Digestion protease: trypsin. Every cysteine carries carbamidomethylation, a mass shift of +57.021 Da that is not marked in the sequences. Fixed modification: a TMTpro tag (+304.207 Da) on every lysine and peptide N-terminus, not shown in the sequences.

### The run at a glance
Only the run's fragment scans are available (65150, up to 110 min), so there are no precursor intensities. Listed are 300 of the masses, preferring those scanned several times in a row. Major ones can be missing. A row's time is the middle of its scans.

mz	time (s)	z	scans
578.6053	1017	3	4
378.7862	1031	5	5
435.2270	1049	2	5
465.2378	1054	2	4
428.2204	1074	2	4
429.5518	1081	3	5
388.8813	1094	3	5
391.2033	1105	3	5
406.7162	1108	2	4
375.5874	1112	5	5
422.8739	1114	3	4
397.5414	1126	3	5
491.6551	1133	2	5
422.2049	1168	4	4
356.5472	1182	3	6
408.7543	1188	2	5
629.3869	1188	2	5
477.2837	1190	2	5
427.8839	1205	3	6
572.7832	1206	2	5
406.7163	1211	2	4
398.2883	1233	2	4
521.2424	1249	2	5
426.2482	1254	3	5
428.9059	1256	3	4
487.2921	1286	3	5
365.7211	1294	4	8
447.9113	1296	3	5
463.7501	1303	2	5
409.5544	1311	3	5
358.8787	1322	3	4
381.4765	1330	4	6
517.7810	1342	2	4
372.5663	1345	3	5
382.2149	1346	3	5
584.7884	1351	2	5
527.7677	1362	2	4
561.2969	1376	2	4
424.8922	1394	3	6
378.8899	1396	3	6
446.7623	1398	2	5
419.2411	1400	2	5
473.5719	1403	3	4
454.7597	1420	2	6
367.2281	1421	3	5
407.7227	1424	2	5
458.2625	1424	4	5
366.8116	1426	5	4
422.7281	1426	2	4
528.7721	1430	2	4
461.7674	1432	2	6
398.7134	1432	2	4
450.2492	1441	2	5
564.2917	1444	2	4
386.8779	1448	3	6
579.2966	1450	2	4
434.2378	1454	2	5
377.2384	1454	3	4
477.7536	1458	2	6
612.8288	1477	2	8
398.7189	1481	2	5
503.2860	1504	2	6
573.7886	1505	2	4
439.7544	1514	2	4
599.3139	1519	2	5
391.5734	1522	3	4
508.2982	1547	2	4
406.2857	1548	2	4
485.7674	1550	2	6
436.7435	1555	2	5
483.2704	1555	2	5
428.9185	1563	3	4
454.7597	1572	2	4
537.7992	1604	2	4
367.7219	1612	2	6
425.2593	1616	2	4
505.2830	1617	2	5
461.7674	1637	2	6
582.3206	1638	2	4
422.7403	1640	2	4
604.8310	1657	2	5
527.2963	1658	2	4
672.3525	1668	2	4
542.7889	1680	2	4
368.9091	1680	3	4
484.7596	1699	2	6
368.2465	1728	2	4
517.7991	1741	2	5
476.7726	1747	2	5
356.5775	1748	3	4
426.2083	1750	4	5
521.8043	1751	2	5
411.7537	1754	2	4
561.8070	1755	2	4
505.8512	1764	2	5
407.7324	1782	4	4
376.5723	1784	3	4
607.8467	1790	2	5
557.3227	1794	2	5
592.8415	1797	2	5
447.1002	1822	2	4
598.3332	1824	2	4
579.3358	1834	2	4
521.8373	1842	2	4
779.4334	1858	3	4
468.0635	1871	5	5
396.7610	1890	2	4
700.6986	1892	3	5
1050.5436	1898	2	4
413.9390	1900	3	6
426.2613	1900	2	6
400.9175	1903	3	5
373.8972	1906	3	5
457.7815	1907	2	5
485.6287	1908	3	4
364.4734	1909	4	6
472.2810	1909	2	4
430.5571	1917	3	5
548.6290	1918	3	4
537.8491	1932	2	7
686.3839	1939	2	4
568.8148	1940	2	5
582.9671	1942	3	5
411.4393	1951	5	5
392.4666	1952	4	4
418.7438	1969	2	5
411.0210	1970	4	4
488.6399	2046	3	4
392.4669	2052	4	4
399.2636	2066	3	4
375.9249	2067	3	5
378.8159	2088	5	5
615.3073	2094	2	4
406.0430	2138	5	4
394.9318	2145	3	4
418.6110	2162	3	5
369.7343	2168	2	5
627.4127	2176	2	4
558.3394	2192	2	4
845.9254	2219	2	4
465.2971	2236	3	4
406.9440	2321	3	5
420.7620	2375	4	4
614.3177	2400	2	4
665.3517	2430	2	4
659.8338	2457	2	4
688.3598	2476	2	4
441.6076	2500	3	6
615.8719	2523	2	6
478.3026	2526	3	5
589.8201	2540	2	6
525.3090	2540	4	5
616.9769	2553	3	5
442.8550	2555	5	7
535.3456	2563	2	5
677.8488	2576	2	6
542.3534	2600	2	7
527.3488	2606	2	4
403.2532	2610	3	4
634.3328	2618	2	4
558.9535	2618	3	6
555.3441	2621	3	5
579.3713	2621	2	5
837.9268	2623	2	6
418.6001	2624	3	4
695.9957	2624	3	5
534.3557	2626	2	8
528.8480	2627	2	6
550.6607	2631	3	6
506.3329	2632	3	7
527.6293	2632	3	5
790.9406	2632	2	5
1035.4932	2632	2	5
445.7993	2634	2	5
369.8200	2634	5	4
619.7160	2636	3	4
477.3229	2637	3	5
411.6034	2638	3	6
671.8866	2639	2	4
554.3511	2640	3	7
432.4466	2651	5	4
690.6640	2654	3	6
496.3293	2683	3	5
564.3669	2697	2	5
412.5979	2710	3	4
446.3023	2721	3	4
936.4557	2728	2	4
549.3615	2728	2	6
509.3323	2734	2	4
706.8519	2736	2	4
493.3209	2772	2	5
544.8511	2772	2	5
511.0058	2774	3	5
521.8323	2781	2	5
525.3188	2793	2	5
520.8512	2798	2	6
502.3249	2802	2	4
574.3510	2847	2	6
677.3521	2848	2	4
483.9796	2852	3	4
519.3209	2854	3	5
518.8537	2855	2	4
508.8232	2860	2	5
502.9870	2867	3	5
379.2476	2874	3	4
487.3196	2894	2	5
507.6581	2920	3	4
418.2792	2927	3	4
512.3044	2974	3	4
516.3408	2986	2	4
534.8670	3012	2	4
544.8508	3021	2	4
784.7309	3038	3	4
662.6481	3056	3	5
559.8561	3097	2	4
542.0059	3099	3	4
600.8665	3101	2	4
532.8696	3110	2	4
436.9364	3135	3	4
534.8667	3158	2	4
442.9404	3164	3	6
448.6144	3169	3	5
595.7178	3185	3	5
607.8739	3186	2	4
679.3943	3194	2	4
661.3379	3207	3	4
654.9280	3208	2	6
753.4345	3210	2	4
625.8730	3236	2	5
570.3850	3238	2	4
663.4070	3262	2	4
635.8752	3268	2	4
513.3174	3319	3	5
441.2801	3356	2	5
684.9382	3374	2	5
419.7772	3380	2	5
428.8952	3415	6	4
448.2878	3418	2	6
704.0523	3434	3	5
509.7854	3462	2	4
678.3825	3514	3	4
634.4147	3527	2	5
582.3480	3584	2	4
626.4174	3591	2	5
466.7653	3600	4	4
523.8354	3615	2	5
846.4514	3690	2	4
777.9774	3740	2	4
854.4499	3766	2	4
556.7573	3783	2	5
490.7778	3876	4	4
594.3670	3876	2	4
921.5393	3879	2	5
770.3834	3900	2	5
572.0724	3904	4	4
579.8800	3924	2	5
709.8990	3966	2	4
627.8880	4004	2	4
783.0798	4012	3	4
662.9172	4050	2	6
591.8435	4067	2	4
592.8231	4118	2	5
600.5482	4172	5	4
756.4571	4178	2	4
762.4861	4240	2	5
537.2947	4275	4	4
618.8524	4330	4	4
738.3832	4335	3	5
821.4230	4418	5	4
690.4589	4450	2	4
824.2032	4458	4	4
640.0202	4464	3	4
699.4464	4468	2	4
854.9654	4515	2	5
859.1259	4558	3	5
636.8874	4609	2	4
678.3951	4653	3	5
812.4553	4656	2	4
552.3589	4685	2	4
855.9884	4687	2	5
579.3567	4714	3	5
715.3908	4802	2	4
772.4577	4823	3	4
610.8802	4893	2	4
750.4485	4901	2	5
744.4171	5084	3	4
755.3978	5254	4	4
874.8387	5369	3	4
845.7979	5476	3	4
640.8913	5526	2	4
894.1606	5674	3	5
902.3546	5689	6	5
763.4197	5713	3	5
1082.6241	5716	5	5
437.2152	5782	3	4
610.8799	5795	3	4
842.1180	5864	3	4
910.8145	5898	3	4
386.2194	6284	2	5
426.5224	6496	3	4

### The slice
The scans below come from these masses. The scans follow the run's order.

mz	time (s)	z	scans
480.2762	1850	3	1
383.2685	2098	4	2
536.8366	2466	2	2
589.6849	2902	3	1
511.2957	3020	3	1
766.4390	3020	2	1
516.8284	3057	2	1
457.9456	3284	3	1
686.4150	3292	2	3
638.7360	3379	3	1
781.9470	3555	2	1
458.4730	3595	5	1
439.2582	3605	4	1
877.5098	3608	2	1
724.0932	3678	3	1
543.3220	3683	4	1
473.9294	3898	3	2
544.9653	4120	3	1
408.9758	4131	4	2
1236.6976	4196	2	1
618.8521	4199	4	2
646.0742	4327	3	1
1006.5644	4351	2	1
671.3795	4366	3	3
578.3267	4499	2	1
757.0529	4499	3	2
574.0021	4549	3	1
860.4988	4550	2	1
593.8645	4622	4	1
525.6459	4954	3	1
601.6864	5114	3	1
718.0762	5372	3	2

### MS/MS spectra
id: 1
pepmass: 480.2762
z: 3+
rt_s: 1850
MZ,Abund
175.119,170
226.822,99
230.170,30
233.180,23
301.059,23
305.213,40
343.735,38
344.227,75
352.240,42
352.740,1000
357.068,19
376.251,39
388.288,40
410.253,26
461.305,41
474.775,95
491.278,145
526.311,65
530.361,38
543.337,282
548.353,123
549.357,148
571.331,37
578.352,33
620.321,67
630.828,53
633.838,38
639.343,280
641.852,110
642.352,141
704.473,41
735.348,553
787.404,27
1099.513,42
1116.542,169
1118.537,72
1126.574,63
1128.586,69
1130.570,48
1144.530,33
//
Putative peptide: ADEDPKR
Match confidence: 99%
Other contenders: none close
Marked peaks: 175.119 y1+ | 305.213 cleaved tag | 344.227 y3-NH3++ | 352.740 y3++ | 376.251 b1+ | 410.253 y4++ | 474.775 y5++ | 491.278 b2+ | 530.361 int(PK) | 620.321 b3+ | 704.473 y3+ | 735.348 b4+

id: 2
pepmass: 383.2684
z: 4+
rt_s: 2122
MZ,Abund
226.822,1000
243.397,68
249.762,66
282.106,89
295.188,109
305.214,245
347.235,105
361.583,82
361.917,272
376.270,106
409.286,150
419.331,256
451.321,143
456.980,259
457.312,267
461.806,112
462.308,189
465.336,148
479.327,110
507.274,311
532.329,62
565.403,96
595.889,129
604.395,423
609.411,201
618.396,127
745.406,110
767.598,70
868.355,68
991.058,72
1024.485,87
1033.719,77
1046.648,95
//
Putative peptide: no peptide assigned

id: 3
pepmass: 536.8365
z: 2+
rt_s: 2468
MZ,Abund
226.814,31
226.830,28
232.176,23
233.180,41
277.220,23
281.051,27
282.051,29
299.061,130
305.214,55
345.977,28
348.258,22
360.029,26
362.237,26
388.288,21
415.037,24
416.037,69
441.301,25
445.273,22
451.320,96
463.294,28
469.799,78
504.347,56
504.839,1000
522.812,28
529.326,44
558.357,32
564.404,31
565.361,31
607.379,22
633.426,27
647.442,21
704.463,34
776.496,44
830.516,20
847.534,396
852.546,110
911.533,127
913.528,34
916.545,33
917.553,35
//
Putative peptide: not identified

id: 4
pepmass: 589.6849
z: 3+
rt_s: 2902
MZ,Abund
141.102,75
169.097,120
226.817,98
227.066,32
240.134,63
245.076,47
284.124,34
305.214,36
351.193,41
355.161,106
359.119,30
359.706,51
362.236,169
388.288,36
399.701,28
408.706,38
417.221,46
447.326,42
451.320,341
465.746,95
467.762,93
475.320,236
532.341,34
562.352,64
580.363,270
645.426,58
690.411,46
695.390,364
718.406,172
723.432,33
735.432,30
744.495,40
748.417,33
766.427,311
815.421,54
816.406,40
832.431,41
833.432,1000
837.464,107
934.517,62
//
Putative peptide: GAVIVYHNGTK
Match confidence: 90%
Other contenders: none close
Marked peaks: 305.214 cleaved tag | 362.236 b1+ | 451.320 y1+ | 532.341 b3+ | 645.426 b4+ | 723.432 y4+ | 744.495 b5+
Probable co-eluting peptide: GLNEDPAADEK (3+, m/z 589.65): 475.320 b2+ | 580.363 y2+ | 695.390 y3+ | 718.406 b4+ | 766.427 y4+ | 833.432 b5+ | 837.464 y5+ | 934.517 y6+

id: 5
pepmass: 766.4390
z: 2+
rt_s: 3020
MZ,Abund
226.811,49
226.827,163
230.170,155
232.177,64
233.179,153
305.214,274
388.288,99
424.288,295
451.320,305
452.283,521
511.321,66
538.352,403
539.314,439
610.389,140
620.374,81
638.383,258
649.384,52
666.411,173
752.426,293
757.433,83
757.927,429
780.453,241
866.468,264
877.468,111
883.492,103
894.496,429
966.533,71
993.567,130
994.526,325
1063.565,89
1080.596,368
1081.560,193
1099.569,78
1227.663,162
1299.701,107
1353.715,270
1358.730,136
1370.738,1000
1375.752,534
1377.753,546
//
Putative peptide: FSVNNQSK
Match confidence: 99%
Other contenders: none close
Marked peaks: 305.214 cleaved tag | 424.288 a1+ | 451.320 y1+ | 452.283 b1+ | 511.321 a2+ | 538.352 y2+ | 539.314 b2+ | 610.389 a3+ | 620.374 b3-H2O+ | 638.383 b3+ | 649.384 y3-NH3+ | 666.411 y3+ | 752.426 b4+ | 757.433 precursor-H2O++ | 757.927 precursor-NH3++ | 780.453 y4+ | 866.468 b5+ | 877.468 y5-NH3+ | 894.496 y5+ | 966.533 a6+ | 993.567 y6+ | 994.526 b6+ | 1080.596 y7+ | 1081.560 b7+

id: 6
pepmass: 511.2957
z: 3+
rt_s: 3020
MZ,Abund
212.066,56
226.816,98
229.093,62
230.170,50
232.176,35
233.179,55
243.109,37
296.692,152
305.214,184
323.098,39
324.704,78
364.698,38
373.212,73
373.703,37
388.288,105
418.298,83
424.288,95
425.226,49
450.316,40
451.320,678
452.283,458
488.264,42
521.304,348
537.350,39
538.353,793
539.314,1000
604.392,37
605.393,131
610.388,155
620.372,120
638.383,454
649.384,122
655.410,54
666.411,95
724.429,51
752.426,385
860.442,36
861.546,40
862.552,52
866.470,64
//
The same neutral mass as scan 5, in a different charge state and at about the same time. The peaks in common include scan 5's b1+, b2+, b3+, b4+, b5+, y1+, y2+ and y3+.
Putative peptide: FSVNNQSK
Match confidence: 99%
Other contenders: none close
Marked peaks: 229.093 int(NN) | 243.109 int(NQ) | 305.214 cleaved tag | 324.704 y3-H2O++ | 424.288 a1+ | 451.320 y1+ | 452.283 b1+ | 521.304 b2-H2O+ | 538.353 y2+ | 539.314 b2+ | 610.388 a3+ | 620.372 b3-H2O+ | 638.383 b3+ | 649.384 y3-NH3+ | 666.411 y3+ | 724.429 a4+ | 752.426 b4+ | 866.470 b5+

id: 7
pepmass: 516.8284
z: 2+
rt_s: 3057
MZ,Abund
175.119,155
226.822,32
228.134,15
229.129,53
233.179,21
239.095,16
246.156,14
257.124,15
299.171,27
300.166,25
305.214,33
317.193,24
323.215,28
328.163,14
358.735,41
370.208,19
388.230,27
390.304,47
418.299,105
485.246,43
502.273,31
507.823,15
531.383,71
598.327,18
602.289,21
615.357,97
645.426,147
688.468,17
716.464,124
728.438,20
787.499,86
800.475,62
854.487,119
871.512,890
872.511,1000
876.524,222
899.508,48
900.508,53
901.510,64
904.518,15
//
Putative peptide: ILNAAAR
Match confidence: 99%
Other contenders: none close
Marked peaks: 175.119 y1+ | 229.129 y2-NH3+ | 246.156 y2+ | 257.124 int(NAA) | 299.171 int(LNA) | 300.166 y3-NH3+ | 305.214 cleaved tag | 317.193 y3+ | 328.163 int(NAAA) | 370.208 int(LNAA) | 388.230 y4+ | 390.304 a1+ | 418.299 b1+ | 485.246 y5-NH3+ | 502.273 y5+ | 507.823 precursor-H2O++ | 531.383 b2+ | 598.327 y6-NH3+ | 615.357 y6+ | 645.426 b3+ | 688.468 a4+ | 716.464 b4+ | 787.499 b5+

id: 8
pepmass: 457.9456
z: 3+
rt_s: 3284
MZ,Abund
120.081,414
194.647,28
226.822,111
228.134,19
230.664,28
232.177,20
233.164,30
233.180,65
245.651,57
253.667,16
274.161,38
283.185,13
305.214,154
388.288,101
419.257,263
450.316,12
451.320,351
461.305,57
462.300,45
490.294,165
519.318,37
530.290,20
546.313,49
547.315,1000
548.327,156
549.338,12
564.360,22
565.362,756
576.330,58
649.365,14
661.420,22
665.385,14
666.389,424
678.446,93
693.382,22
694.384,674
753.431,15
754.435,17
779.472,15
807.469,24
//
Putative peptide: NAGFINK
Match confidence: 99%
Other contenders: none close
Marked peaks: 120.081 immonium F | 228.134 int(IN) | 283.185 y2++ | 305.214 cleaved tag | 419.257 b1+ | 451.320 y1+ | 462.300 a2+ | 490.294 b2+ | 519.318 a3+ | 530.290 b3-NH3+ | 547.315 b3+ | 565.362 y2+ | 661.420 y3-NH3+ | 666.389 a4+ | 678.446 y3+ | 694.384 b4+ | 779.472 a5+ | 807.469 b5+

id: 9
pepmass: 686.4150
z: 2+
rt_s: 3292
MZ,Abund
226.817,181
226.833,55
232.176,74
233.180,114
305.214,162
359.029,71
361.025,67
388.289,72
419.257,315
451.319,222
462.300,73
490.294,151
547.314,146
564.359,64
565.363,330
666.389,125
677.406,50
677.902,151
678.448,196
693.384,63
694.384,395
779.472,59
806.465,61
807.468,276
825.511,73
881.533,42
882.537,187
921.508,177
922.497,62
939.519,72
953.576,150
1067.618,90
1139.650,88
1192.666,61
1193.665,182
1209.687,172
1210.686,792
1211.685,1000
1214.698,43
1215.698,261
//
The same neutral mass as scan 8, at another charge and at about the same time. Shared peaks include scan 8's b1+, b2+, b3+, b4+, b5+, y1+, y2+ and y3+.
Putative peptide: NAGFINK
Match confidence: 99%
Other contenders: none close
Marked peaks: 305.214 cleaved tag | 419.257 b1+ | 451.319 y1+ | 462.300 a2+ | 490.294 b2+ | 547.314 b3+ | 565.363 y2+ | 666.389 a4+ | 677.406 precursor-H2O++ | 677.902 precursor-NH3++ | 678.448 y3+ | 694.384 b4+ | 779.472 a5+ | 807.468 b5+ | 825.511 y4+ | 882.537 y5+ | 921.508 b6+ | 953.576 y6+

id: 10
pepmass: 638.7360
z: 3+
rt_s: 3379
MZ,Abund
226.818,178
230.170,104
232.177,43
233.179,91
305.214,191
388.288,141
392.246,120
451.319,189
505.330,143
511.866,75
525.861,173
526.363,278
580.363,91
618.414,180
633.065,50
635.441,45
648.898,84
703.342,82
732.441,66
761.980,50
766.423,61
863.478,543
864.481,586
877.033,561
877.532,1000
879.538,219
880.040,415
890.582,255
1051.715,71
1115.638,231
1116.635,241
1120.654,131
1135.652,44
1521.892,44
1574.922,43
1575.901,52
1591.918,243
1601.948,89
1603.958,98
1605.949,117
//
Putative peptide: not identified

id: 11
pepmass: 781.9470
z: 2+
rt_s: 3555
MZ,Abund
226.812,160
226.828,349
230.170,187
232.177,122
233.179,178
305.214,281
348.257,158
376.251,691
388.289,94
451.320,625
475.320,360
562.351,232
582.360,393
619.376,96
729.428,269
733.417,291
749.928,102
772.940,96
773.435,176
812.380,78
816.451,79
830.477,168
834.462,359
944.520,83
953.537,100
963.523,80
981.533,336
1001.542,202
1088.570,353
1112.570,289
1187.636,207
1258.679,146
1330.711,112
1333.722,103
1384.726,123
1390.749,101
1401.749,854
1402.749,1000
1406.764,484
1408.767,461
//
Putative peptide: AVSGNTFMK
Match confidence: 99%
Other contenders: none close
Marked peaks: 305.214 cleaved tag | 348.257 a1+ | 376.251 b1+ | 451.320 y1+ | 475.320 b2+ | 562.351 b3+ | 582.360 y2+ | 619.376 b4+ | 729.428 y3+ | 733.417 b5+ | 772.940 precursor-H2O++ | 773.435 precursor-NH3++ | 816.451 b6-H2O+ | 830.477 y4+ | 834.462 b6+ | 944.520 y5+ | 953.537 a7+ | 963.523 b7-H2O+ | 981.533 b7+ | 1001.542 y6+ | 1088.570 y7+ | 1112.570 b8+ | 1187.636 y8+

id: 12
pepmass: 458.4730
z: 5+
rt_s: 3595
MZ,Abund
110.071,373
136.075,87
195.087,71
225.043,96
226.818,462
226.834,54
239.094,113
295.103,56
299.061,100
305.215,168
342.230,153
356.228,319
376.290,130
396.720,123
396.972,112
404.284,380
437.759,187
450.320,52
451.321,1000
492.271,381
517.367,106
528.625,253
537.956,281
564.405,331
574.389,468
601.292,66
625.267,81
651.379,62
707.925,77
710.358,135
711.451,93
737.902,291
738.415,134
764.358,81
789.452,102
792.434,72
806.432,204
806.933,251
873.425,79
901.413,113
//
Putative peptide: VIGHYITDRDHIIK
Match confidence: 99%
Other contenders: none close
Marked peaks: 110.071 immonium H | 136.075 immonium Y | 195.087 int(GH) | 305.215 cleaved tag | 356.228 b4++ | 376.290 a1+ | 404.284 b1+ | 437.759 b5++ | 451.321 y1+ | 492.271 b10+++ | 517.367 b2+ | 537.956 b11+++ | 564.405 y2+ | 574.389 b3+ | 651.379 y8++ | 707.925 y9++ | 711.451 b4+ | 737.902 b10++ | 789.452 y10++ | 806.432 b11++ | 806.933 b11++ M+1

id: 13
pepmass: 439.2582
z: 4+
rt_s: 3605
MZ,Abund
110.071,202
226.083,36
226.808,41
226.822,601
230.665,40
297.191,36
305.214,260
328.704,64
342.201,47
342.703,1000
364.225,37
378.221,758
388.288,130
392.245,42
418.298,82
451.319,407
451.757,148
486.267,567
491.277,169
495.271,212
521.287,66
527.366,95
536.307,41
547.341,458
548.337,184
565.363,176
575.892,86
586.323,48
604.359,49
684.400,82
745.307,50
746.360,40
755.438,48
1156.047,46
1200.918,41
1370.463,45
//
Putative peptide: LEHAFSVTNK
Match confidence: 99%
Other contenders: none close
Marked peaks: 110.071 immonium H | 305.214 cleaved tag | 342.703 b3++ | 378.221 b4++ | 418.298 b1+ | 451.319 y1+ | 451.757 b5++ | 486.267 b6-H2O++ | 495.271 b6++ | 547.341 b2+ | 548.337 y2-NH3+ | 565.363 y2+ | 586.323 b8-H2O++ | 684.400 b3+ | 755.438 b4+

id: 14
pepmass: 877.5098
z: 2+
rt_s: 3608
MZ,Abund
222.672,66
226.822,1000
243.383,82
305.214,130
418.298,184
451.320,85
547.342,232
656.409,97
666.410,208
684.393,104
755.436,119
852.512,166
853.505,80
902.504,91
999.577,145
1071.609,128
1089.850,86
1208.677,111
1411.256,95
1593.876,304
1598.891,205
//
The same neutral mass as scan 13, at another charge and at about the same time. Shared peaks include that scan's b1+, b2+, b3+, b4+ and y1+.
Putative peptide: LEHAFSVTNK
Match confidence: 99%
Other contenders: none close
Marked peaks: 305.214 cleaved tag | 418.298 b1+ | 451.320 y1+ | 547.342 b2+ | 656.409 a3+ | 666.410 y3+ | 684.393 b3+ | 755.436 b4+ | 852.512 y5+ | 902.504 b5+ | 999.577 y6+

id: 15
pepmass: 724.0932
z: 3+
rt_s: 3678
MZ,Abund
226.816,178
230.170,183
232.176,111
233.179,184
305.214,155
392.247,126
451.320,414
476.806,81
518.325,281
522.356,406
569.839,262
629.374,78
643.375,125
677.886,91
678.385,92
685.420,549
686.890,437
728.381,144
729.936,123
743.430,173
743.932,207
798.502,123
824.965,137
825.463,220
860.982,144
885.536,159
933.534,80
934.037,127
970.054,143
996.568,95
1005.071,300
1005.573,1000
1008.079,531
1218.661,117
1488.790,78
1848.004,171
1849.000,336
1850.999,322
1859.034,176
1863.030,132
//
Putative peptide: SQKGEFSIYAK
Match confidence: 99%
Other contenders: none close
Marked peaks: 305.214 cleaved tag | 392.247 b1+ | 451.320 y1+ | 476.806 b3++ | 522.356 y2+ | 569.839 b5++ | 643.375 b6++ | 677.886 b7-H2O++ | 678.385 b7-H2O++ M+1 | 685.420 y3+ | 686.890 b7++ | 743.430 b8++ | 743.932 b8++ M+1 | 798.502 y4+ | 824.965 b9++ | 825.463 b9++ M+1 | 885.536 y5+ | 1218.661 y8+

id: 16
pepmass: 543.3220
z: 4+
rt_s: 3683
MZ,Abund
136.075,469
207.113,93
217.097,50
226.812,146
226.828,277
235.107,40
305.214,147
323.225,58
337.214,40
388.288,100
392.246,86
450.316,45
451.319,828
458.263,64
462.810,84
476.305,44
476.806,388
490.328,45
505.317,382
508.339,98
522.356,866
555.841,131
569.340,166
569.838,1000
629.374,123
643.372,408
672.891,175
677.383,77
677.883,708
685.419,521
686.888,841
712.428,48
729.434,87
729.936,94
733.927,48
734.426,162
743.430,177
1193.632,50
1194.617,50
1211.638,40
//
The same neutral mass as scan 15, at another charge and at about the same time. Recurring here: scan 15's b3++, b5++, b6++, b7++, b8++, y1+, y2+ and y3+.
Putative peptide: SQKGEFSIYAK
Match confidence: 99%
Other contenders: none close
Marked peaks: 136.075 immonium Y | 207.113 int(FS-CO) | 217.097 int(FS-H2O) | 235.107 int(FS) | 305.214 cleaved tag | 392.246 b1+ | 451.319 y1+ | 476.806 b3++ | 490.328 int(KG) | 505.317 b4++ | 522.356 y2+ | 569.838 b5++ | 643.372 b6++ | 677.883 b7-H2O++ | 685.419 y3+ | 686.888 b7++ | 734.426 b8-H2O++ | 743.430 b8++

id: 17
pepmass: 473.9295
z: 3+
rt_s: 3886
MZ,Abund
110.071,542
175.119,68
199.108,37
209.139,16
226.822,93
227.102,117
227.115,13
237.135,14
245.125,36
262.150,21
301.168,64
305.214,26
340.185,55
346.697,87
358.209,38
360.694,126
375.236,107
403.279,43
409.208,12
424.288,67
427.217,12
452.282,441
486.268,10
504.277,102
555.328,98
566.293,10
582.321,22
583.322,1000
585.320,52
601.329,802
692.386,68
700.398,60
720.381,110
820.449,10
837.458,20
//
Putative peptide: FMHVPELSR
Match confidence: 99%
Other contenders: none close
Marked peaks: 110.071 immonium H | 175.119 y1+ | 199.108 int(PE-CO) | 209.139 int(HV-CO) | 227.102 int(PE) | 237.135 int(HV) | 245.125 y2-NH3+ | 262.150 y2+ | 301.168 y5++ | 305.214 cleaved tag | 340.185 int(PEL) | 358.209 y3-NH3+ | 360.694 b3++ | 375.236 y3+ | 424.288 a1+ | 427.217 int(PELS) | 452.282 b1+ | 486.268 y4-H2O+ | 504.277 y4+ | 555.328 a2+ | 583.322 b2+ | 601.329 y5+ | 692.386 a3+ | 700.398 y6+ | 720.381 b3+ | 837.458 y7+

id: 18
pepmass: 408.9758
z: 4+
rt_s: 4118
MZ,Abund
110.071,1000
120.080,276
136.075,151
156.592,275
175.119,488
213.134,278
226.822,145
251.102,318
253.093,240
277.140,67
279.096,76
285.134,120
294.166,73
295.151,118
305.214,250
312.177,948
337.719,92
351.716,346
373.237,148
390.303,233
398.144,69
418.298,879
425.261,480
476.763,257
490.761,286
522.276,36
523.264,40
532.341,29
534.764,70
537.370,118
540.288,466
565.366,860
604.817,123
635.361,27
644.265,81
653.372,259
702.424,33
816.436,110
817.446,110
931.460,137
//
Putative peptide: LFHDYLDLHR
Match confidence: 99%
Other contenders: none close
Marked peaks: 110.071 immonium H | 120.080 immonium F | 136.075 immonium Y | 156.592 y2++ | 175.119 y1+ | 213.134 y3++ | 251.102 int(DY-CO) | 253.093 int(HD) | 279.096 int(DY) | 285.134 int(FH) | 294.166 y2-H2O+ | 295.151 y2-NH3+ | 305.214 cleaved tag | 312.177 y2+ | 351.716 b3++ | 390.303 a1+ | 418.298 b1+ | 425.261 y3+ | 490.761 b5++ | 522.276 y4-H2O+ | 523.264 y4-NH3+ | 534.764 y8++ | 537.370 a2+ | 540.288 y4+ | 565.366 b2+ | 604.817 b7++ | 635.361 y5-H2O+ | 653.372 y5+ | 702.424 b3+ | 816.436 y6+ | 817.446 b4+ | 931.460 y7+

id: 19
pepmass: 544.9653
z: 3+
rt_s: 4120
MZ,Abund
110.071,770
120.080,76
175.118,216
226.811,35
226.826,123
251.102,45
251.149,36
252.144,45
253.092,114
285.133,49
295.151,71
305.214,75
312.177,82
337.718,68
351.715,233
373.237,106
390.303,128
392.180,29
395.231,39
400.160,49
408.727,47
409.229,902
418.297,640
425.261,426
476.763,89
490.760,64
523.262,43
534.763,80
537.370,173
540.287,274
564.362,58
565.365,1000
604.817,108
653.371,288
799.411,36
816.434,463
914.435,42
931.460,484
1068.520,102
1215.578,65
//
The same neutral mass as scan 18, at another charge and at about the same time. The peaks in common include scan 18's y1+, y2+, y3+, y4+, y5+, y6+, y7+ and y8++.
Putative peptide: LFHDYLDLHR
Match confidence: 99%
Other contenders: none close
Marked peaks: 110.071 immonium H | 120.080 immonium F | 175.118 y1+ | 251.149 int(LH) | 253.092 int(HD) | 285.133 int(FH) | 295.151 y2-NH3+ | 305.214 cleaved tag | 312.177 y2+ | 351.715 b3++ | 390.303 a1+ | 392.180 int(DYL) | 400.160 int(FHD) | 409.229 b4++ | 418.297 b1+ | 425.261 y3+ | 490.760 b5++ | 523.262 y4-NH3+ | 534.763 y8++ | 537.370 a2+ | 540.287 y4+ | 565.365 b2+ | 604.817 b7++ | 653.371 y5+ | 799.411 y6-NH3+ | 816.434 y6+ | 914.435 y7-NH3+ | 931.460 y7+ | 1068.520 y8+ | 1215.578 y9+

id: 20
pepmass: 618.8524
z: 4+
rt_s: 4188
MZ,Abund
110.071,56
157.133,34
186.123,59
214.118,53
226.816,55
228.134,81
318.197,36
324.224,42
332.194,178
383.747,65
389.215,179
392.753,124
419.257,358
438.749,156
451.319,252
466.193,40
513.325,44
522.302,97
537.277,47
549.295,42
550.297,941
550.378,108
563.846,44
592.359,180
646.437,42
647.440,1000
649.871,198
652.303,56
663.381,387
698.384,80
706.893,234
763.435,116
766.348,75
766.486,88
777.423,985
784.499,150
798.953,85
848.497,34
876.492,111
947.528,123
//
Putative peptide: NMINVALNN(deam)GTLQHPVK
Match confidence: 98%
Other contenders: none close
Marked peaks: 110.071 immonium H | 186.123 int(NV-CO) | 214.118 int(NV) | 228.134 int(IN) | 324.224 y3++ | 392.753 y4++ | 419.257 b1+ | 451.319 y1+ | 513.325 y6++ | 522.302 a2+ | 550.297 b2+ | 563.846 y7++ | 592.359 y8++ | 647.440 y3+ | 649.871 y9++ | 663.381 b3+ | 698.384 y10-NH3++ | 706.893 y10++ | 763.435 y11++ | 766.486 y4-H2O+ | 777.423 b4+ | 784.499 y4+ | 798.953 y12++ | 848.497 a5+ | 876.492 b5+ | 947.528 b6+

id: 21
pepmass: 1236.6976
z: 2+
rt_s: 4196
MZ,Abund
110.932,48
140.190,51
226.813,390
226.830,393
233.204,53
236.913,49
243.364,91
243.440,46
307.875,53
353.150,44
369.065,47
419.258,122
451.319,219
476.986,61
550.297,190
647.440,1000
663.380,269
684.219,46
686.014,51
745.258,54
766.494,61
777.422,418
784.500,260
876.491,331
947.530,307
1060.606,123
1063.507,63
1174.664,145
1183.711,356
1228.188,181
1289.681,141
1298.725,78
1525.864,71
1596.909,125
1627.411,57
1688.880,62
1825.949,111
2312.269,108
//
The same neutral mass as scan 20, in a different charge state and at about the same time. Recurring here: that scan's b2+, b3+, b4+, b5+, b6+, y1+, y3+ and y4+.
Putative peptide: NMINVALNN(deam)GTLQHPVK
Match confidence: 99%
Other contenders: none close
Marked peaks: 419.258 b1+ | 451.319 y1+ | 550.297 b2+ | 647.440 y3+ | 663.380 b3+ | 777.422 b4+ | 784.500 y4+ | 876.491 b5+ | 947.530 b6+ | 1060.606 b7+ | 1174.664 b8+ | 1183.711 y8+ | 1228.188 precursor-NH3++ | 1289.681 b9+ | 1298.725 y9+ | 1525.864 y11+ | 1596.909 y12+ | 1688.880 b13+ | 1825.949 b14+

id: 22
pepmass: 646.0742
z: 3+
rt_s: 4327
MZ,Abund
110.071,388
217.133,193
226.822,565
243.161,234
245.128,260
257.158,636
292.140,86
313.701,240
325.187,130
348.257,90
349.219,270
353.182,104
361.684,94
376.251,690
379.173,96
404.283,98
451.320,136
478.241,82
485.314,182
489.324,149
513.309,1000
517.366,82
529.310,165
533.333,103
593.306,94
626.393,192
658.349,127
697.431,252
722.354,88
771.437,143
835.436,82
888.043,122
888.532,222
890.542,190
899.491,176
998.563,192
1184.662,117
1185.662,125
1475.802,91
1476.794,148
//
Putative peptide: VLIVDDSAVIRK
Match confidence: 90%
Other contenders: none close
Marked peaks: 404.283 b1+ | 451.320 y1+ | 489.324 y6++ | 517.366 b2+
Probable co-eluting peptide: AHLAPFVPGHSVVQIEGM(ox)LTR (4+, m/z 645.61): 513.309 b2+ | 593.306 y5+ | 626.393 b3+ | 697.431 b4+ | 722.354 y6+ | 835.436 y7+

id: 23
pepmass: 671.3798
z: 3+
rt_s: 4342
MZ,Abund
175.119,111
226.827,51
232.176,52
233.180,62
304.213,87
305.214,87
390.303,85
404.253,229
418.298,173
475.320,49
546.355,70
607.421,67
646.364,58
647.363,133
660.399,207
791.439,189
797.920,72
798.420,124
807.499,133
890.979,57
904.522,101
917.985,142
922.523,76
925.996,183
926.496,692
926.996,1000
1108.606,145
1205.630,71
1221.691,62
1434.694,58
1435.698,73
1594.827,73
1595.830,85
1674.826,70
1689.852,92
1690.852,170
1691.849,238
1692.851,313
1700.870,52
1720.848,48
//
Putative peptide: IGANMIWDAEKR
Match confidence: 99%
Other contenders: none close
Marked peaks: 175.119 y1+ | 304.213 y2++ | 305.214 cleaved tag | 390.303 a1+ | 404.253 y4++ | 418.298 b1+ | 475.320 b2+ | 546.355 b3+ | 607.421 y2+ | 660.399 b4+ | 791.439 b5+ | 797.920 y11++ | 798.420 y11++ M+1 | 807.499 y4+ | 904.522 b6+ | 922.523 y5+ | 1108.606 y6+ | 1205.630 b8+ | 1221.691 y7+ | 1594.827 y11+ | 1595.830 y11+ M+1

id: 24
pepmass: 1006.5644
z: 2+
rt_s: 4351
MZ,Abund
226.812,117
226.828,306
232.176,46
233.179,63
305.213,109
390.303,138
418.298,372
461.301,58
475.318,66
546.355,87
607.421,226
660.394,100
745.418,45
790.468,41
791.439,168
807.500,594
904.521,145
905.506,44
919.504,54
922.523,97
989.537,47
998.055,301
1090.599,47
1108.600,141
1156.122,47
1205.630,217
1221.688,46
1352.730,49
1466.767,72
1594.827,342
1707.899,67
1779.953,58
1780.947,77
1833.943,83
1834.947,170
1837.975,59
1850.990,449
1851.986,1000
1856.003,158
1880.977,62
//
The same neutral mass as scan 23, in a different charge state and at about the same time. The peaks in common include scan 23's b6+, b8+, y2+, y4+, y5+, y6+, y7+ and y11+.
Putative peptide: IGANMIWDAEKR
Match confidence: 99%
Other contenders: none close
Marked peaks: 305.213 cleaved tag | 390.303 a1+ | 418.298 b1+ | 475.318 b2+ | 546.355 b3+ | 607.421 y2+ | 660.394 b4+ | 790.468 y4-NH3+ | 791.439 b5+ | 807.500 y4+ | 904.521 b6+ | 905.506 y5-NH3+ | 919.504 b11++ | 922.523 y5+ | 998.055 precursor-NH3++ | 1090.599 b7+ | 1108.600 y6+ | 1205.630 b8+ | 1221.688 y7+ | 1352.730 y8+ | 1466.767 y9+ | 1594.827 y11+

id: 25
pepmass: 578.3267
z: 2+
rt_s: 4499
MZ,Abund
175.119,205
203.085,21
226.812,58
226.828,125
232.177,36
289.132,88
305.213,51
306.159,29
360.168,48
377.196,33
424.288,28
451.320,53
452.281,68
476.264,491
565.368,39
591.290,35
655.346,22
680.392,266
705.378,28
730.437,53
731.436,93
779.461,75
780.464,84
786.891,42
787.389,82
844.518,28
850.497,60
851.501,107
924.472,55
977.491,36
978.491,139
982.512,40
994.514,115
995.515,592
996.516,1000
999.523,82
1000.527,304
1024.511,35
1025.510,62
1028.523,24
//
Putative peptide: FLDVAMR
Match confidence: 99%
Other contenders: none close
Marked peaks: 175.119 y1+ | 289.132 y2-NH3+ | 305.213 cleaved tag | 306.159 y2+ | 360.168 y3-NH3+ | 377.196 y3+ | 424.288 a1+ | 452.281 b1+ | 476.264 y4+ | 565.368 b2+ | 591.290 y5+ | 680.392 b3+ | 779.461 b4+ | 850.497 b5+

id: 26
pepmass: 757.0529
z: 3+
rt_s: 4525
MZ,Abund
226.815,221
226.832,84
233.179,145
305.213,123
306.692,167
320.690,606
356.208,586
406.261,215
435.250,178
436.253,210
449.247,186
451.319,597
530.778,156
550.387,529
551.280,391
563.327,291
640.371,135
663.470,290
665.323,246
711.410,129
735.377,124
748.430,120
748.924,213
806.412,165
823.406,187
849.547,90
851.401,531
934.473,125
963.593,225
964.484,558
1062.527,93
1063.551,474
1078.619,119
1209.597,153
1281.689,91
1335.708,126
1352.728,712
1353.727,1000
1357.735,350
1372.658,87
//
Putative peptide: TPHAWYFQQAGN(deam)GIFAR
Match confidence: 98%
Other contenders: none close
Marked peaks: 305.213 cleaved tag | 320.690 b3++ | 356.208 b4++ | 406.261 b1+ | 449.247 b5++ | 530.778 b6++ | 563.327 y5+ | 640.371 b3+ | 711.410 b4+ | 735.377 y7+ | 806.412 y8+ | 934.473 y9+ | 1062.527 y10+ | 1209.597 y11+ | 1372.658 y12+

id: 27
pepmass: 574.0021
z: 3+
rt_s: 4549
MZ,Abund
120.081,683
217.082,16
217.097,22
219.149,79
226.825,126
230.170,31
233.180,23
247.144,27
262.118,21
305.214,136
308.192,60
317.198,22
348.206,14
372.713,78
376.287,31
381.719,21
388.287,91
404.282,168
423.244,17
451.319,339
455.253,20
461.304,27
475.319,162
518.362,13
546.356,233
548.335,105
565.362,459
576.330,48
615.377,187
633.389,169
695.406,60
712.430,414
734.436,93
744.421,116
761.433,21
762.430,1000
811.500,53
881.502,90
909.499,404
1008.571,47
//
Putative peptide: VAASEFVFNK
Match confidence: 99%
Other contenders: none close
Marked peaks: 120.081 immonium F | 217.082 int(SE) | 219.149 int(FV-CO) | 247.144 int(FV) | 262.118 int(FN) | 305.214 cleaved tag | 348.206 y3-NH3++ | 376.287 a1+ | 404.282 b1+ | 451.319 y1+ | 475.319 b2+ | 518.362 a3+ | 546.356 b3+ | 548.335 y2-NH3+ | 565.362 y2+ | 615.377 b4-H2O+ | 633.389 b4+ | 695.406 y3-NH3+ | 712.430 y3+ | 734.436 a5+ | 744.421 b5-H2O+ | 762.430 b5+ | 811.500 y4+ | 881.502 a6+ | 909.499 b6+ | 1008.571 b7+

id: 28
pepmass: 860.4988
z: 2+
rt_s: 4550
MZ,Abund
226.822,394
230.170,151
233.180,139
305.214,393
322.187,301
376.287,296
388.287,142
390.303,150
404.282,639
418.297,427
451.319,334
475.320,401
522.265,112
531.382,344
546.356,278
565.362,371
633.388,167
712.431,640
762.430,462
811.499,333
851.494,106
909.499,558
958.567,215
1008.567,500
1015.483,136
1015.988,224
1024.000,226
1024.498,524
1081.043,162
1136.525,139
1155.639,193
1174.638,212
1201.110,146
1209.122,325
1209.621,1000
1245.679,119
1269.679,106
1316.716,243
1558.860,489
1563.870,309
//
The same neutral mass as scan 27, in a different charge state and at about the same time. Recurring here: that scan's b4+, b5+, b6+, b7+, y1+, y2+, y3+ and y4+.
Putative peptide: VAASEFVFNK
Match confidence: 99%
Other contenders: none close
Marked peaks: 305.214 cleaved tag | 376.287 a1+ | 404.282 b1+ | 451.319 y1+ | 475.320 b2+ | 546.356 b3+ | 565.362 y2+ | 633.388 b4+ | 712.431 y3+ | 762.430 b5+ | 811.499 y4+ | 851.494 precursor-H2O++ | 909.499 b6+ | 958.567 y5+ | 1008.567 b7+ | 1155.639 b8+ | 1174.638 y7+ | 1245.679 y8+ | 1269.679 b9+ | 1316.716 y9+

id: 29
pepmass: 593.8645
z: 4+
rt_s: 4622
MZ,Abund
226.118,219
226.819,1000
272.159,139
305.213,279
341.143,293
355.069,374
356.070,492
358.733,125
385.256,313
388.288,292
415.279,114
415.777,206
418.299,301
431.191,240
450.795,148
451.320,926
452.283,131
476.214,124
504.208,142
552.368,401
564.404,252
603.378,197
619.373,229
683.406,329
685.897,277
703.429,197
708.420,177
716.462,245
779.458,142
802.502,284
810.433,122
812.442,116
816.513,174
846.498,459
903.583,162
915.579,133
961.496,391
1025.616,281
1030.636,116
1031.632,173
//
Putative peptide: FATADGAKVPELLK
Match confidence: 90%
Other contenders: none close
Marked peaks: 305.213 cleaved tag | 451.320 y1+ | 452.283 b1+ | 564.404 y2+ | 685.897 b8++ | 810.433 b5+ | 903.583 y5+

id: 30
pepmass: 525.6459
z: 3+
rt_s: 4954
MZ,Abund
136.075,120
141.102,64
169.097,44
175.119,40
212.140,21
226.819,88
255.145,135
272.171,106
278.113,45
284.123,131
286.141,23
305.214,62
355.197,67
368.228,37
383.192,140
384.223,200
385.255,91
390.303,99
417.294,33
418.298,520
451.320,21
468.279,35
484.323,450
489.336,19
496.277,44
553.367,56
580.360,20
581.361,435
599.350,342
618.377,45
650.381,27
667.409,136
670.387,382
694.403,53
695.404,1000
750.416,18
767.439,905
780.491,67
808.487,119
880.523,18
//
Putative peptide: LYNLPADVLPR
Match confidence: 99%
Other contenders: none close
Marked peaks: 136.075 immonium Y | 141.102 int(PA-CO) | 169.097 int(PA) | 175.119 y1+ | 255.145 y2-NH3+ | 272.171 y2+ | 278.113 int(YN) | 284.123 int(PAD) | 286.141 int(ADV) | 305.214 cleaved tag | 368.228 y3-NH3+ | 383.192 int(PADV) | 384.223 y7++ | 385.255 y3+ | 390.303 a1+ | 418.298 b1+ | 484.323 y4+ | 496.277 int(PADVL) | 553.367 a2+ | 581.361 b2+ | 599.350 y5+ | 667.409 a3+ | 670.387 y6+ | 695.404 b3+ | 750.416 y7-NH3+ | 767.439 y7+ | 780.491 a4+ | 808.487 b4+ | 880.523 y8+

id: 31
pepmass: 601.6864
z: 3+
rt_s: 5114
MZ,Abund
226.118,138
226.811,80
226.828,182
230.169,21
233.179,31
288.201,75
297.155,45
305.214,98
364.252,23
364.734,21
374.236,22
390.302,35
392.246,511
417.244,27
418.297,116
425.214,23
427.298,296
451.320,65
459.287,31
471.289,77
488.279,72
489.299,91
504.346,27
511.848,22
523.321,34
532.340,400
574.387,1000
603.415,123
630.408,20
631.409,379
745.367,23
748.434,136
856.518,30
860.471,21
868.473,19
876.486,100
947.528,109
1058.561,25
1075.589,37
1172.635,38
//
Putative peptide: LNVPQAQFLAELR
Match confidence: 99%
Other contenders: none close
Marked peaks: 288.201 y2+ | 297.155 int(PQA) | 305.214 cleaved tag | 390.302 a1+ | 417.244 y3+ | 418.297 b1+ | 425.214 int(PQAQ) | 488.279 y4+ | 504.346 a2+ | 532.340 b2+ | 603.415 a3+ | 631.409 b3+ | 748.434 y6+ | 856.518 b5+ | 876.486 y7+ | 947.528 y8+ | 1058.561 y9-NH3+ | 1075.589 y9+ | 1172.635 y10+

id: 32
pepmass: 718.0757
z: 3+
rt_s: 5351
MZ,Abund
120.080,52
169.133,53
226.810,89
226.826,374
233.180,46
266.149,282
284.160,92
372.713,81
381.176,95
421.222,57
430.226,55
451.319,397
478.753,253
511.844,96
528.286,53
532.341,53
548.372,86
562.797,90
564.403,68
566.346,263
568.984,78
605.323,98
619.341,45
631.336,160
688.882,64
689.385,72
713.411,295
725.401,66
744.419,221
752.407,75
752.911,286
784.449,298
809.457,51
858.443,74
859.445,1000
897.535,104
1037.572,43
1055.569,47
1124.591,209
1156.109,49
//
Putative peptide: D(-h2o)ATGIDPVSLIAFDK
Match confidence: 45%
Other contenders: DAT(-h2o)GIDPVSLIAFDK, probability 40%
Marked peaks, assuming the first: 120.080 immonium F | 266.149 int(PVS-H2O) | 284.160 int(PVS) | 451.319 y1+ | 566.346 y2+ | 631.336 b4+ | 713.411 y3+ | 744.419 b5+ | 784.449 y4+ | 859.445 b6+ | 897.535 y5+ | 1055.569 b8+ | 1124.591 b9-H2O+

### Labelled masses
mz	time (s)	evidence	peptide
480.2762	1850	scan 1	ADEDPKR
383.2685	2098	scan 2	no label
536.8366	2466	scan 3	no label
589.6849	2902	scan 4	GAVIVYHNGTK
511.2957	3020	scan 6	FSVNNQSK
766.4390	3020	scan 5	FSVNNQSK
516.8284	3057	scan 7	ILNAAAR
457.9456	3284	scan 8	NAGFINK
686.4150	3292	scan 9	NAGFINK
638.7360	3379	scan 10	no label
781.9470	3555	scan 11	AVSGNTFMK
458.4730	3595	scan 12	VIGHYITDRDHIIK
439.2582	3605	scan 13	LEHAFSVTNK
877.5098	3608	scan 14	LEHAFSVTNK
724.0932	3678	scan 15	SQKGEFSIYAK
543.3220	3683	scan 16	SQKGEFSIYAK
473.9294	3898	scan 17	FMHVPELSR
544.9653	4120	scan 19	LFHDYLDLHR
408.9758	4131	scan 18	LFHDYLDLHR
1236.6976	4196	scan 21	NMINVALNN(deam)GTLQHPVK
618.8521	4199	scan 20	NMINVALNN(deam)GTLQHPVK
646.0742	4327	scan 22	VLIVDDSAVIRK
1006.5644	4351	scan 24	IGANMIWDAEKR
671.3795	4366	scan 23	IGANMIWDAEKR
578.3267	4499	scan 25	FLDVAMR
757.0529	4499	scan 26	TPHAWYFQQAGN(deam)GIFAR
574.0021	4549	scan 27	VAASEFVFNK
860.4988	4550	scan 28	VAASEFVFNK
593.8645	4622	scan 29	FATADGAKVPELLK
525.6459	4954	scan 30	LYNLPADVLPR
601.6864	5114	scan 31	LNVPQAQFLAELR
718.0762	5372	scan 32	D(-h2o)ATGIDPVSLIAFDK (site uncertain)